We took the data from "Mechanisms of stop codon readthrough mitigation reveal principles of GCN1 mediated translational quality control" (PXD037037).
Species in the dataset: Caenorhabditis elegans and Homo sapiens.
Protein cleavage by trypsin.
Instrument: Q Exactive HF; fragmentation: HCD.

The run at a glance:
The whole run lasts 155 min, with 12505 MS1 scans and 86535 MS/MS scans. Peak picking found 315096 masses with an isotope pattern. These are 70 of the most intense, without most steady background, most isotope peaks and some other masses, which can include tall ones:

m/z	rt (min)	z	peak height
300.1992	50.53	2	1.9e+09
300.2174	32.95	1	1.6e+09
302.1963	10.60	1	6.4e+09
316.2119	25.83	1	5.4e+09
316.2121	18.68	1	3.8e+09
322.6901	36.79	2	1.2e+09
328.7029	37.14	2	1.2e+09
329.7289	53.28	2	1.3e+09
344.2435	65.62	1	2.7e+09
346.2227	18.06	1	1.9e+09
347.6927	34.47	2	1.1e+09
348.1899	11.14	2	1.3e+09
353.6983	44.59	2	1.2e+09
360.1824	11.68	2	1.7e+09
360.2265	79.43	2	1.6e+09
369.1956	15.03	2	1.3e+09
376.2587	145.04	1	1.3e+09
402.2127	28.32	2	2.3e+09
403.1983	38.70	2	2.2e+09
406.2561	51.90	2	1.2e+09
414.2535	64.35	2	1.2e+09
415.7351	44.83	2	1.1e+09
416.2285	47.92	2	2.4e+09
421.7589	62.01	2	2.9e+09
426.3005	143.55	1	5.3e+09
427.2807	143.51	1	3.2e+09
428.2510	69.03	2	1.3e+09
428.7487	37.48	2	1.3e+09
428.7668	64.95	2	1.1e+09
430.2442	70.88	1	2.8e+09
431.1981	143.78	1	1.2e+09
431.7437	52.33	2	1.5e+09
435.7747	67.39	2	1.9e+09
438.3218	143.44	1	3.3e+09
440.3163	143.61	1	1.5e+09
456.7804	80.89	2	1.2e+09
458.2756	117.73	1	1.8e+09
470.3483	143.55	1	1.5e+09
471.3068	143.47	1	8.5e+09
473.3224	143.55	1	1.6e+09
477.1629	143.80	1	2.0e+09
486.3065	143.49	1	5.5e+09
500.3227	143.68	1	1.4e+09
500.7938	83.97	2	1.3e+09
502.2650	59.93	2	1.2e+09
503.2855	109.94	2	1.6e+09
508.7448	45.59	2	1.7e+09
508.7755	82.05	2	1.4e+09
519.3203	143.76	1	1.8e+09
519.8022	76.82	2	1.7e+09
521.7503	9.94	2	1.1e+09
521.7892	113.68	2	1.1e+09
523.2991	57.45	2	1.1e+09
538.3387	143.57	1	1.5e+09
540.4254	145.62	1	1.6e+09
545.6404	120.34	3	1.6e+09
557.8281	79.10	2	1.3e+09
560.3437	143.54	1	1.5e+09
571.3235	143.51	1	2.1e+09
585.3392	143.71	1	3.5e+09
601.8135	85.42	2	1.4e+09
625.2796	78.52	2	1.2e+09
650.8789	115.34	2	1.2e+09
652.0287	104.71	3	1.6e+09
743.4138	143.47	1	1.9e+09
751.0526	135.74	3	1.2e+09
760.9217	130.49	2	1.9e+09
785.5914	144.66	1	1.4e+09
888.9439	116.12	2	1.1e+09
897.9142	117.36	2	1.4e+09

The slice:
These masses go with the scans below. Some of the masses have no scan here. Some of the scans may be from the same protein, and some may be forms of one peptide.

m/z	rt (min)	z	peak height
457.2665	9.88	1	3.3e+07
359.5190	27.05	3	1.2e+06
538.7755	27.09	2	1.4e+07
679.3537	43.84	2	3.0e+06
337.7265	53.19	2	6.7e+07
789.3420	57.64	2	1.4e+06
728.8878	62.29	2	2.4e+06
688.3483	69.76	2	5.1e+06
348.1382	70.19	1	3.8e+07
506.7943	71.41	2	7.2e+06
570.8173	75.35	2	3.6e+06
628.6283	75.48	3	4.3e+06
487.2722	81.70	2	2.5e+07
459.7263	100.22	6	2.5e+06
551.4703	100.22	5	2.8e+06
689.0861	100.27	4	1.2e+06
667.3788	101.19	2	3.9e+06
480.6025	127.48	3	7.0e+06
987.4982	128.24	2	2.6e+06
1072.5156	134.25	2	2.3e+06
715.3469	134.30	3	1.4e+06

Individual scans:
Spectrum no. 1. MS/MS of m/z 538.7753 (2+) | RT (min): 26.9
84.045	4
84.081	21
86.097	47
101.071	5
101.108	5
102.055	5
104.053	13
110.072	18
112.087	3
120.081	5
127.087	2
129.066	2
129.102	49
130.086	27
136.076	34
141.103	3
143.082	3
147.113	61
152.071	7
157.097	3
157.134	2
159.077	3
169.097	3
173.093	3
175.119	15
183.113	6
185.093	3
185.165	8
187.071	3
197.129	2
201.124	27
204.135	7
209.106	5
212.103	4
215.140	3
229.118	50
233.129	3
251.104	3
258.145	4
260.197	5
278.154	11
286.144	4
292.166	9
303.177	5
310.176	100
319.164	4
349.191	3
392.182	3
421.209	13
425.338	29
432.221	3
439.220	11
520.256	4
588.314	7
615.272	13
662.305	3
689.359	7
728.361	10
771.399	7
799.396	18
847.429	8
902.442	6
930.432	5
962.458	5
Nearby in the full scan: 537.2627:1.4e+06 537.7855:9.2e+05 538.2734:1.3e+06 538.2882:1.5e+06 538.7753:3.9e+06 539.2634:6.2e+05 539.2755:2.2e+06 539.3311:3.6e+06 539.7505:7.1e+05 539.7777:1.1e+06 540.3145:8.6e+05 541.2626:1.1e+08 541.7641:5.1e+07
What each peak is: [(175.119, "y1+ +R"), (303.177, "y2+ +Q"), (432.221, "y3+ +E"), (588.314, "y5+ +GV"), (689.359, "y6+ +T"), (847.429, "y8+ +GT"), (962.458, "y9+ +D"), (229.118, "b2+ +LD"), (286.144, "b3+ +G"), (201.124, "a2+"), (258.145, "a3+"), (84.045, "Imm-E-H2O"), (86.097, "Imm-L/I"), (101.071, "Imm-Q"), (102.055, "Imm-E"), (112.087, "Imm-R-NH3")]
Best hit: LDGTTGVEQR isolated at M+1 (prob. 98%)

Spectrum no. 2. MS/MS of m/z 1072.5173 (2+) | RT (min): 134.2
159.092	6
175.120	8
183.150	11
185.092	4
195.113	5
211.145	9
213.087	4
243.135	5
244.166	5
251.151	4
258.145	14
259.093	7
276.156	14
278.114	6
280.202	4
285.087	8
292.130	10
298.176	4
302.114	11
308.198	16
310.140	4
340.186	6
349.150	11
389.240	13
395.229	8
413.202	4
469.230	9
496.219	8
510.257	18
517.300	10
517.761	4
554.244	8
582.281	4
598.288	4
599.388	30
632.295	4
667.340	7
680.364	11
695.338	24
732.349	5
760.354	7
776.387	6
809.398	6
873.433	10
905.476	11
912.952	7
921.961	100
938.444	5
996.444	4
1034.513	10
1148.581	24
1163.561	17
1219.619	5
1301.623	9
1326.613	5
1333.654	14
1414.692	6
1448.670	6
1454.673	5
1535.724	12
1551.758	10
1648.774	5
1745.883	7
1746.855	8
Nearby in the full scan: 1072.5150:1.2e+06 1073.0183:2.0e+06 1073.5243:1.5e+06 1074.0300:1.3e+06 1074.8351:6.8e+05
What each peak is: [(276.156, "y2+ +EK"), (389.240, "y3+ +I"), (517.300, "y4+ +Q"), (680.364, "y5+ +Y"), (809.398, "y6+ +E"), (938.444, "y7+ +E"), (1148.581, "y9+ +PI"), (1219.619, "y10+ +A"), (1333.654, "y12+ +GG"), (667.340, "y12++"), (1448.670, "y13+ +D"), (1535.724, "y14+ +S"), (1745.883, "y16+ +PL"), (873.433, "y16++"), (921.961, "y17++ +P"), (302.114, "b2+ +WD"), (496.219, "b4+ +PP"), (996.444, "b10+"), (258.145, "y2-H2O+"), (1034.513, "y8-NH3+"), (912.952, "y17-H2O++"), (183.150, "PL-CO internal"), (185.092, "DP-CO internal"), (195.113, "PP internal"), (211.145, "PL internal"), (213.087, "DP internal"), (243.135, "IE internal"), (259.093, "EE internal"), (292.130, "YQ internal"), (298.176, "PLS internal"), (308.198, "PPL internal"), (310.140, "DPP internal"), (340.186, "PIE internal"), (395.229, "PPLS internal"), (413.202, "PLSD internal"), (469.230, "PIEE internal"), (510.257, "PPLSD internal"), (632.295, "PIEEY internal"), (760.354, "PIEEYQ internal"), (159.092, "Imm-W")]
Best hit: WDPPLSDGGAPIEEYQIEK (prob. 99%)

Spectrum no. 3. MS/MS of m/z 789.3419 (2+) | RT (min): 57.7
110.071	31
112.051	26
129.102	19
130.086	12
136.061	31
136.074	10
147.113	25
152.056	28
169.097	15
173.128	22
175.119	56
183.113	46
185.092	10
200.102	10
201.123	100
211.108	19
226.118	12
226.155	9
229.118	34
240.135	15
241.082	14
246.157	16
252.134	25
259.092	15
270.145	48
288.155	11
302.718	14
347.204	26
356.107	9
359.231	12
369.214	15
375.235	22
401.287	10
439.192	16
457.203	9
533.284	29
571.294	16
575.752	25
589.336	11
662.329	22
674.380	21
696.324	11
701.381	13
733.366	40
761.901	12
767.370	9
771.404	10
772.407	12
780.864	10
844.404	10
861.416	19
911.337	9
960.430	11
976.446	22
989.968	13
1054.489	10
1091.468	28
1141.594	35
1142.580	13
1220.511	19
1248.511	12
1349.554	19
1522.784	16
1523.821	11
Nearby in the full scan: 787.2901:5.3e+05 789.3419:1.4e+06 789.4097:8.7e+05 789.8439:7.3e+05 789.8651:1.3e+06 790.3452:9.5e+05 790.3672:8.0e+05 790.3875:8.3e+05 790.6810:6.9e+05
What each peak is: [(175.119, "y1+ +R"), (246.157, "y2+ +A"), (347.204, "y3+ +T"), (533.284, "y4+ +W"), (662.329, "y5+ +E"), (733.366, "y6+ +A"), (861.416, "y7+ +Q"), (976.446, "y8+ +D"), (1091.468, "y9+ +D"), (1220.511, "y10+ +E"), (1349.554, "y11+ +E"), (229.118, "b2+ +EV"), (844.404, "y7-NH3+"), (211.108, "b2-H2O+"), (201.123, "a2+")]
Best hit: EVEEDDQAEWTAR (prob. 99%)

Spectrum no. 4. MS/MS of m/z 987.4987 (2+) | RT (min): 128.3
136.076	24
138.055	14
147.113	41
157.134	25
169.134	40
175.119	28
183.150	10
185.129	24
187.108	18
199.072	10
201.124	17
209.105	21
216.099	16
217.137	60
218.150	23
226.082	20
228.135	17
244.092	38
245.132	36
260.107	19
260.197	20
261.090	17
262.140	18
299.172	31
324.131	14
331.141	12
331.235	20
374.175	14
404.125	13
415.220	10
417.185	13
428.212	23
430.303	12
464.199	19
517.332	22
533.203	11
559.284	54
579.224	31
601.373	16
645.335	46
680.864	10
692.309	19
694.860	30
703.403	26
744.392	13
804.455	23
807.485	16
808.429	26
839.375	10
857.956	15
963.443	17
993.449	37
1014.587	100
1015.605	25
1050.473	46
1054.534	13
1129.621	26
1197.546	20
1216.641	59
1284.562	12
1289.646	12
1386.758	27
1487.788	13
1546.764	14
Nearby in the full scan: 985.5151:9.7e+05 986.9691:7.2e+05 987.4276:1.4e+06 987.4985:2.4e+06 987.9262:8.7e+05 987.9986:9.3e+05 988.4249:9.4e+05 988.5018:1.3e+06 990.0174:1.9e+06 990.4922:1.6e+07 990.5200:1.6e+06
What each peak is: [(147.113, "y1+ +K"), (218.150, "y2+ +A"), (331.235, "y3+ +L"), (430.303, "y4+ +V"), (517.332, "y5+ +S"), (703.403, "y7+ +GE"), (804.455, "y8+ +T"), (1014.587, "y10+ +PL"), (1129.621, "y11+ +D"), (1216.641, "y12+ +S"), (1386.758, "y14+ +GL"), (1546.764, "y15+ +C[+57.0215]"), (185.129, "b2+ +AL"), (299.172, "b3+ +N"), (428.212, "b4+ +E"), (201.124, "y2-NH3+"), (157.134, "a2+"), (404.125, "NEC[+57.0215] internal")]
Best hit: ALNEC[+57.0215]GLSDPLTGESVLAK (prob. 99%)
Apparently also in the isolation window: LMESDNSFGPGFLDSDDK/2 at m/z 987.43, with b2+ 245.132, y2+ 262.140, b3+ 374.175, y4+ 464.199, y5+ 579.224, y6+ 692.309, y7+ 839.375, y9+ 993.449, y10+ 1050.473, y11+ 1197.546

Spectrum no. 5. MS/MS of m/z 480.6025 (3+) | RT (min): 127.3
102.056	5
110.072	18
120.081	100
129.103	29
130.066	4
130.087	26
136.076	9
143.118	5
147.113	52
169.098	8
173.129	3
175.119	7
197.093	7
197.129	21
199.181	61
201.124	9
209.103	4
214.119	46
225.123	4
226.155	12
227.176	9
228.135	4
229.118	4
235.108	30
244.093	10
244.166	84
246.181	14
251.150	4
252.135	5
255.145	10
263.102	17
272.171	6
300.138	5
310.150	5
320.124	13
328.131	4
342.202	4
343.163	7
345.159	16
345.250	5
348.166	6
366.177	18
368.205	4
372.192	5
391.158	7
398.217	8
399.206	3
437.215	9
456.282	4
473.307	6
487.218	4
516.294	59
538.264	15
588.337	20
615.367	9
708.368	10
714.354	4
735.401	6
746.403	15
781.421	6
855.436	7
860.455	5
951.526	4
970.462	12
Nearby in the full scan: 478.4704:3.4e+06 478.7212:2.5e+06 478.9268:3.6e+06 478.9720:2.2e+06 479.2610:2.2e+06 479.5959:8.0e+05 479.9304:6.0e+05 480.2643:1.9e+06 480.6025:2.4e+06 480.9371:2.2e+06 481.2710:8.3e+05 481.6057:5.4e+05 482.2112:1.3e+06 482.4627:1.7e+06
What each peak is: [(147.113, "y1+ +K"), (244.166, "y2+ +P"), (781.421, "y7+"), (951.526, "y9+ +GL"), (227.176, "b2+ +LI"), (342.202, "b3+ +D"), (129.103, "y1-H2O+"), (130.087, "y1-NH3+"), (226.155, "y2-H2O+"), (199.181, "a2+"), (310.150, "TAH internal"), (320.124, "DFG internal"), (366.177, "HLD internal"), (437.215, "AHLD internal"), (110.072, "Imm-H"), (120.081, "Imm-F")]
Best hit: LIDFGLTAHLDPK (prob. 99%)

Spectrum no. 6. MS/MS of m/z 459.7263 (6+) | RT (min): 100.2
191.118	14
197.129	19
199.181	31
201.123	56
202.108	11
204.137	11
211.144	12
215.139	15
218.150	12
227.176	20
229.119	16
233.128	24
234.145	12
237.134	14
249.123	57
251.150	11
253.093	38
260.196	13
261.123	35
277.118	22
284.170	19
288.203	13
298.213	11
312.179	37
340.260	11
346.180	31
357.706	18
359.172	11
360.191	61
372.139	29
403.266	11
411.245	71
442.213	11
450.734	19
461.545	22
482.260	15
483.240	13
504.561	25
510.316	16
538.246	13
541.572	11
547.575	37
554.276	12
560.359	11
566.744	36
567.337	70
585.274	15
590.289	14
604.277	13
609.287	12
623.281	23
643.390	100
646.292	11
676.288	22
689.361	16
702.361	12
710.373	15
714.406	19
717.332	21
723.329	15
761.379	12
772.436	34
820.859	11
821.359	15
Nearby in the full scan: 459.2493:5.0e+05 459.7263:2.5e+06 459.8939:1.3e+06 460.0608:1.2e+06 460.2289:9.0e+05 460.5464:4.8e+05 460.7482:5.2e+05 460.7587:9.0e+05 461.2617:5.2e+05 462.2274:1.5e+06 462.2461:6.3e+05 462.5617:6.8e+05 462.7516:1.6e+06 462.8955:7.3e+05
What each peak is: [(312.179, "y2+ +HR"), (411.245, "y3+ +V"), (510.316, "y4+ +V"), (567.337, "y5+ +G"), (284.170, "y5++"), (714.406, "y6+ +F"), (357.706, "y6++"), (253.093, "b2+ +HD"), (717.332, "b6+"), (359.172, "b6++"), (566.744, "b9++ +HYD"), (623.281, "b10++ +I"), (461.545, "b11+++ +H"), (504.561, "b12+++ +E"), (820.859, "b13++ +E"), (547.575, "b13+++"), (585.274, "b14+++ +L"), (604.277, "b15+++ +G"), (372.139, "b3-H2O+"), (821.359, "b13++ isotope")]
Best hit: HDHVLDHYDIHEELGTGAFGVVHR (prob. 99%)

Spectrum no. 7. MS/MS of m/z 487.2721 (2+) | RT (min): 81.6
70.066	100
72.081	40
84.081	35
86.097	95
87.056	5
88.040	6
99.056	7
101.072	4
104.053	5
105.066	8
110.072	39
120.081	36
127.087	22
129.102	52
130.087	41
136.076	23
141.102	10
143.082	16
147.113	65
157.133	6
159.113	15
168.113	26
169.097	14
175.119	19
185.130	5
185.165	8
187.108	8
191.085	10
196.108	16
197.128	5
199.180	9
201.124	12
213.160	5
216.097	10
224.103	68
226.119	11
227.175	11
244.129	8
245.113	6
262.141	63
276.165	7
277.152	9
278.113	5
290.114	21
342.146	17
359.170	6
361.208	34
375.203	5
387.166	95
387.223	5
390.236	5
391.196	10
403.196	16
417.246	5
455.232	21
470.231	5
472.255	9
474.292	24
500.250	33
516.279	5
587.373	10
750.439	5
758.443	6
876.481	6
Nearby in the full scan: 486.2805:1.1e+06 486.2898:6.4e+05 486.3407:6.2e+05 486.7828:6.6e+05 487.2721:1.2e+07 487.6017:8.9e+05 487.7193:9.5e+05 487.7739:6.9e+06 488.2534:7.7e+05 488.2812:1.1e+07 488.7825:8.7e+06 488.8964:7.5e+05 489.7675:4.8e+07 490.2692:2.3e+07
What each peak is: [(147.113, "y1+ +K"), (262.141, "y2+ +D"), (361.208, "y3+ +V"), (474.292, "y4+ +I"), (500.250, "b5+"), (129.102, "y1-H2O+"), (130.087, "y1-NH3+"), (244.129, "y2-H2O+"), (245.113, "y2-NH3+"), (101.072, "a2+"), (472.255, "a5+"), (72.081, "Imm-V"), (84.081, "Imm-K-NH3"), (86.097, "Imm-L/I"), (88.040, "Imm-D")]
Best hit: AGKDQIVDK (prob. 60%)

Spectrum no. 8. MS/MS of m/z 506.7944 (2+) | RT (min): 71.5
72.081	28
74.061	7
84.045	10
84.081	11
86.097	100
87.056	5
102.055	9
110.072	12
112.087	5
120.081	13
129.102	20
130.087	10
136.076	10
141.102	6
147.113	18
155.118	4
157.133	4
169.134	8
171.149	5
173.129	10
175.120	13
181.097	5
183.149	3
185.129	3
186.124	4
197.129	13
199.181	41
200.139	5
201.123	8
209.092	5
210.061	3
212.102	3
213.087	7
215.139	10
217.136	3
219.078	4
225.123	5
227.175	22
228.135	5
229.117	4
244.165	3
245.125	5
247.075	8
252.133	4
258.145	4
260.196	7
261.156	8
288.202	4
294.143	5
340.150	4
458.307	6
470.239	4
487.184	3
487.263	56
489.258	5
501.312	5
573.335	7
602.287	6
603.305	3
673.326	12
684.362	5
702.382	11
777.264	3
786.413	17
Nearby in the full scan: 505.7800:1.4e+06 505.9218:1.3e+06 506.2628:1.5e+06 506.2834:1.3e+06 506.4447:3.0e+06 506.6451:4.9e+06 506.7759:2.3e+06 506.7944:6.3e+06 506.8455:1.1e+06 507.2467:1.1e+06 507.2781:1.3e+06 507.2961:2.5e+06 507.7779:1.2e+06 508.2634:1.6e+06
What each peak is: [(175.120, "y1+ +R"), (487.263, "y4+ +PNT"), (602.287, "y5+ +D"), (673.326, "y6+ +A"), (786.413, "y7+ +L"), (227.175, "b2+ +LL"), (470.239, "y4-NH3+"), (199.181, "a2+"), (157.133, "LA-CO internal"), (185.129, "LA internal"), (212.102, "PN internal"), (213.087, "DP internal"), (74.061, "Imm-T"), (86.097, "Imm-L/I"), (87.056, "Imm-N"), (112.087, "Imm-R-NH3")]
Best hit: LLLADPNTR (prob. 98%)

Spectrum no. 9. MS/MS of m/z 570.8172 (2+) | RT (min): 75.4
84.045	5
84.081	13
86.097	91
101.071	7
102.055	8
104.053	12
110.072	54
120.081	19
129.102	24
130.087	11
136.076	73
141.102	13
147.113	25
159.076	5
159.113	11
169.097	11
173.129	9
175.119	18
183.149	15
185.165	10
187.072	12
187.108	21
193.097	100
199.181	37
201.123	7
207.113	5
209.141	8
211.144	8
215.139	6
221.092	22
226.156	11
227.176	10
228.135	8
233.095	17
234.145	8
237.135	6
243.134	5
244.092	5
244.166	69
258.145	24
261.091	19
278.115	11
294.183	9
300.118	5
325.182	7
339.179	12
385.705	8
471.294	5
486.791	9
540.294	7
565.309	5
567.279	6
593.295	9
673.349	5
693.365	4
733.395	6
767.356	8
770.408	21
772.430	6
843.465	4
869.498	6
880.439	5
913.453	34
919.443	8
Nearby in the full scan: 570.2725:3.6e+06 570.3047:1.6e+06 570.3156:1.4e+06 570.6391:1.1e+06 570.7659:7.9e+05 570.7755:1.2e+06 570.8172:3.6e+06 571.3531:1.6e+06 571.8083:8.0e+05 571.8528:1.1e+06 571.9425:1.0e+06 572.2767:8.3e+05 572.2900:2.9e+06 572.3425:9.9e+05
What each peak is: [(175.119, "y1+ +R"), (565.309, "y4+ +VQY"), (693.365, "y5+ +Q"), (913.453, "y7+ +GY"), (227.176, "b2+ +II"), (199.181, "a2+"), (84.045, "Imm-Q-NH3"), (86.097, "Imm-L/I"), (101.071, "Imm-Q"), (136.076, "Imm-Y")]
Best hit: IIGYQVQYR isolated at M+1 (prob. 55%)

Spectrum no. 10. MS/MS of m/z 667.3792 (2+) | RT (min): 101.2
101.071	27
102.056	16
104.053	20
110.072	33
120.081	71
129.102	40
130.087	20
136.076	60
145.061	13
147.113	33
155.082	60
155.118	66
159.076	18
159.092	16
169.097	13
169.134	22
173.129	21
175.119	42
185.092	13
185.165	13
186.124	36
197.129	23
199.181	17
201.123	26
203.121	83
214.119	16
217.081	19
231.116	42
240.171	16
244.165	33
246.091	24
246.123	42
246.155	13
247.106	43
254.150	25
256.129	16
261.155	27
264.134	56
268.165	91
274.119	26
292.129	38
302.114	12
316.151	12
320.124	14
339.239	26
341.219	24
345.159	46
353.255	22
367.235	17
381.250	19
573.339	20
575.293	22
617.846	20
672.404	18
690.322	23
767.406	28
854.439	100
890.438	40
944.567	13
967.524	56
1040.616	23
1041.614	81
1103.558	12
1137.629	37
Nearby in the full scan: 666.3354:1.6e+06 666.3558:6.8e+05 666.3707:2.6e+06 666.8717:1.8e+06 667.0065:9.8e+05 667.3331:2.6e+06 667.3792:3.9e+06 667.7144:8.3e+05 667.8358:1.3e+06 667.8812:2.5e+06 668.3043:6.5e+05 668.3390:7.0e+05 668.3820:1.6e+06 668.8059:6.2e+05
What each peak is: [(175.119, "y1+ +R"), (767.406, "y7+"), (854.439, "y8+ +S"), (967.524, "y9+ +I"), (1137.629, "y11+ +GL"), (617.846, "y12++ +P"), (197.129, "b2+ +VP"), (254.150, "b3+ +G"), (367.235, "b4+ +L"), (169.134, "a2+"), (339.239, "a4+"), (268.165, "PGL internal"), (381.250, "PGLI internal"), (136.076, "Imm-Y")]
Best hit: VPGLISGTAYTVR (prob. 99%)

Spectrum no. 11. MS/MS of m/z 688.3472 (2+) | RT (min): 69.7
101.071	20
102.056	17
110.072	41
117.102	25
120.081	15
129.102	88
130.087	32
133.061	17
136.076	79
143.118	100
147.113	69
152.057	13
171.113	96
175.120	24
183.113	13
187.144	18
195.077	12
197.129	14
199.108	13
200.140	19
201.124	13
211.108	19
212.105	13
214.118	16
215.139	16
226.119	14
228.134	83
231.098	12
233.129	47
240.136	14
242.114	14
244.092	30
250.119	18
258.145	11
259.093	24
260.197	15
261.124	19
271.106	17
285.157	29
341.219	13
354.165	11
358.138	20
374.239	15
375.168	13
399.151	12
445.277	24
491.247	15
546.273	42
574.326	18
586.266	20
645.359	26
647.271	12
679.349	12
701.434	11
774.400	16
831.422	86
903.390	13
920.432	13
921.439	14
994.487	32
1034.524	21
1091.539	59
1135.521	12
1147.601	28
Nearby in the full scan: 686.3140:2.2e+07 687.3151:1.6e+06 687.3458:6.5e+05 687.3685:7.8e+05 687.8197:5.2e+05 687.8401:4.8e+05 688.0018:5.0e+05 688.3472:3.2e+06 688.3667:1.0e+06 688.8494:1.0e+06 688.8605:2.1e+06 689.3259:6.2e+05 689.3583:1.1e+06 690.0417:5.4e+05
What each peak is: [(147.113, "y1+ +K"), (260.197, "y2+ +I"), (374.239, "y3+ +N"), (445.277, "y4+ +A"), (574.326, "y5+ +E"), (645.359, "y6+ +A"), (774.400, "y7+ +E"), (831.422, "y8+ +G"), (994.487, "y9+ +Y"), (1091.539, "y10+ +P"), (546.273, "y10++"), (171.113, "b2+ +AV"), (285.157, "b3+ +N"), (129.102, "y1-H2O+"), (130.087, "y1-NH3+"), (143.118, "a2+"), (679.349, "precursor-H2O++"), (200.140, "NI-CO internal"), (212.105, "NP internal"), (214.118, "VN internal"), (228.134, "NI internal"), (233.129, "PY-CO internal"), (261.124, "PY internal"), (375.168, "NPY internal"), (647.271, "PYGEAE internal"), (102.056, "Imm-E"), (136.076, "Imm-Y")]
Best hit: AVNPYGEAEANIK (prob. 99%)

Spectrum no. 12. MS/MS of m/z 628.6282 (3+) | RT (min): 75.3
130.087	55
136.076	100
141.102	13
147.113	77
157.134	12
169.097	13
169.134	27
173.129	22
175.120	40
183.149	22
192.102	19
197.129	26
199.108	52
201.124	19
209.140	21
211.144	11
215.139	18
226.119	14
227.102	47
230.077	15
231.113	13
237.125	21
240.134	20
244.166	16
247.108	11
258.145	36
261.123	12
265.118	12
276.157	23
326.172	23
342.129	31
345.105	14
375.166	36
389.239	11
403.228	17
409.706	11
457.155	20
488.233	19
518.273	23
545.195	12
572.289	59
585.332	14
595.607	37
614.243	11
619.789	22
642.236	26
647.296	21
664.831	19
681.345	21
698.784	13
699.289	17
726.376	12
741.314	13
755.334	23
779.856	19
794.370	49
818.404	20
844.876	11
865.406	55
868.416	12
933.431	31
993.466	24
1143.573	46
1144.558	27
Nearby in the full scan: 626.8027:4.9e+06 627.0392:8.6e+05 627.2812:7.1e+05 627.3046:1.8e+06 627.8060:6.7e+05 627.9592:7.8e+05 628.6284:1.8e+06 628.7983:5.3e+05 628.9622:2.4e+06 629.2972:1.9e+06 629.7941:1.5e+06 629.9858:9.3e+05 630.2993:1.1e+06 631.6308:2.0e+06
What each peak is: [(147.113, "y1+ +K"), (276.157, "y2+ +E"), (389.239, "y3+ +I"), (681.345, "y5+ +YE"), (818.404, "y6+ +H"), (409.706, "y6++"), (933.431, "y7+ +D"), (1143.573, "y9+ +PI"), (572.289, "y9++"), (664.831, "y12++ +GGA"), (779.856, "y14++ +DD"), (595.607, "y16+++ +PE"), (197.129, "b2+ +VP"), (326.172, "b3+ +E"), (741.314, "b8+"), (130.087, "y1-NH3+"), (258.145, "y2-H2O+"), (169.134, "a2+"), (226.119, "GAP internal"), (230.077, "DGG internal"), (342.129, "PED internal"), (345.105, "DDGG internal"), (457.155, "PEDD internal"), (755.334, "PIDHYE internal"), (136.076, "Imm-Y")]
Best hit: VPEDDGGAPIDHYEIEK (prob. 99%)

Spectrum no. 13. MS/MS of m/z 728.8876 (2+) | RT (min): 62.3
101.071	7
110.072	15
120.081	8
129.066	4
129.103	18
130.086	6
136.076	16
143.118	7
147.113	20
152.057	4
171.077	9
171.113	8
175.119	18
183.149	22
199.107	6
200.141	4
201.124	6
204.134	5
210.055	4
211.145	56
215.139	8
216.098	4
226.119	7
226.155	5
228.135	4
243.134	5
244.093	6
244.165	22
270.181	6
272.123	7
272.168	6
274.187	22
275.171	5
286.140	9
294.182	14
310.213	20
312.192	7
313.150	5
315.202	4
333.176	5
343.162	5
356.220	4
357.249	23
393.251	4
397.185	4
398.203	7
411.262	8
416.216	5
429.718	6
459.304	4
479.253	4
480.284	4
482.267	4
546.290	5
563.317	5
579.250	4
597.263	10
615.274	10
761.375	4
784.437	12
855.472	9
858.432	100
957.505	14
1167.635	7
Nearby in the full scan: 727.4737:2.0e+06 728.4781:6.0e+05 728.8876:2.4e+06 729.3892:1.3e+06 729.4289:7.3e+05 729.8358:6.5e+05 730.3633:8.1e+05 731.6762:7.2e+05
What each peak is: [(147.113, "y1+ +K"), (244.165, "y2+ +P"), (315.202, "y3+ +A"), (546.290, "y6+ +SGS"), (761.375, "y9+ +SGA"), (858.432, "y10+ +P"), (429.718, "y10++"), (957.505, "y11+ +V"), (479.253, "y11++"), (1167.635, "y13+ +PL"), (129.103, "y1-H2O+"), (130.086, "y1-NH3+"), (226.155, "y2-H2O+"), (171.077, "b2-H2O+"), (272.123, "b3-H2O+"), (216.098, "SGA internal"), (286.140, "STP internal"), (294.182, "TPL-H2O internal"), (310.213, "PLV internal"), (312.192, "TPL internal"), (313.150, "PSGA internal"), (411.262, "TPLV internal")]
Best hit: TSTPLVPSGASGSAPK (prob. 99%)

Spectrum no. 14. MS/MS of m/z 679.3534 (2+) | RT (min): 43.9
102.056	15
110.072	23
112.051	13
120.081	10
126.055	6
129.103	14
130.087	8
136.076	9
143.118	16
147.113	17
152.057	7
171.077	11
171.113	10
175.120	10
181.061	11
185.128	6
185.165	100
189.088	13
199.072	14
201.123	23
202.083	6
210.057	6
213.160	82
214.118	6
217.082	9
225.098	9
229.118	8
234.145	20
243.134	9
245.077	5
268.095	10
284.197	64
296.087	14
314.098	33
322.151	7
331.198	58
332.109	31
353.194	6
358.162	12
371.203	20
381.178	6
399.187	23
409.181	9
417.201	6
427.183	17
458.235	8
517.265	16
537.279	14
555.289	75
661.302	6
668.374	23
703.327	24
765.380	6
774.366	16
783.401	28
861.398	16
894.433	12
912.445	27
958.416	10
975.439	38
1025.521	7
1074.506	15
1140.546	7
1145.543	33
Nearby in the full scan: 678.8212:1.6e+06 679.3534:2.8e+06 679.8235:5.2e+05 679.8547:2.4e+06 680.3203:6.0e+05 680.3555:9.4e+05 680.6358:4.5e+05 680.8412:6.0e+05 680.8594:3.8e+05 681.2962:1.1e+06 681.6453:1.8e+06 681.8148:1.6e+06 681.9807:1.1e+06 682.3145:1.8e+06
What each peak is: [(147.113, "y1+ +K"), (234.145, "y2+ +S"), (331.198, "y3+ +P"), (517.265, "y5+ +GE"), (703.327, "y7+ +GE"), (774.366, "y8+ +A"), (861.398, "y9+ +S"), (975.439, "y10+ +N"), (1074.506, "y11+ +V"), (1145.543, "y12+ +A"), (213.160, "b2+ +VI"), (284.197, "b3+ +A"), (129.103, "y1-H2O+"), (130.087, "y1-NH3+"), (958.416, "y10-NH3+"), (185.165, "a2+"), (143.118, "AV-CO internal"), (171.113, "AV internal"), (185.128, "IA internal"), (202.083, "NS internal"), (214.118, "VN internal"), (102.056, "Imm-E")]
Best hit: VIAVNSAGEGEPSK (prob. 99%)

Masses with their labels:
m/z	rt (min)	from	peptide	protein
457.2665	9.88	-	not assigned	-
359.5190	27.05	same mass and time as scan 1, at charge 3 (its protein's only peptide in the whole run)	LDGTTGVEQR isolated at M+1	ssl-1 (rests on one peptide)
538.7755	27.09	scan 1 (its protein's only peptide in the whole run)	LDGTTGVEQR isolated at M+1	ssl-1 (rests on one peptide)
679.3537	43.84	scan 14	VIAVNSAGEGEPSK	unc-22
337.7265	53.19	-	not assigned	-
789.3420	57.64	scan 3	EVEEDDQAEWTAR	unc-22
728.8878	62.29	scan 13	TSTPLVPSGASGSAPK	unc-22
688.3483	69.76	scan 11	AVNPYGEAEANIK	unc-22
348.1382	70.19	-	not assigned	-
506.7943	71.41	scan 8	LLLADPNTR	unc-22
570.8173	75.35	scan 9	IIGYQVQYR isolated at M+1 (uncertain)	unc-22, if the peptide is right
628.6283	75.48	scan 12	VPEDDGGAPIDHYEIEK	unc-22
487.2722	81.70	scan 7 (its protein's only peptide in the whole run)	AGKDQIVDK (uncertain)	trp-4, if the peptide is right (rests on one peptide)
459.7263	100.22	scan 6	HDHVLDHYDIHEELGTGAFGVVHR	unc-22
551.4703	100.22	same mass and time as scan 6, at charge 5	HDHVLDHYDIHEELGTGAFGVVHR	unc-22
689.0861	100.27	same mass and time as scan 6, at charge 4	HDHVLDHYDIHEELGTGAFGVVHR	unc-22
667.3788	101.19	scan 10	VPGLISGTAYTVR	unc-22
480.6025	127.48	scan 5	LIDFGLTAHLDPK	unc-22
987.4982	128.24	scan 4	ALNEC[+57.0215]GLSDPLTGESVLAK	unc-22
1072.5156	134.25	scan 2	WDPPLSDGGAPIEEYQIEK	unc-22
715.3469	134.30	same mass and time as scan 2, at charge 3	WDPPLSDGGAPIEEYQIEK	unc-22

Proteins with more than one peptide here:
- Scans 2, 3, 4, 5, 6, 8, 10, 11, 12, 13 and 14: 11 peptides of Twitchin (unc-22, Q23551). These scans cover residues 966-981, 1284-1296, 1670-1688, 2503-2519, 2892-2910, 4517-4529, 4585-4597, 4811-4824, 6254-6277, 6400-6412 and 6496-6504 of its 7158 residues. Scan 9 may belong here too.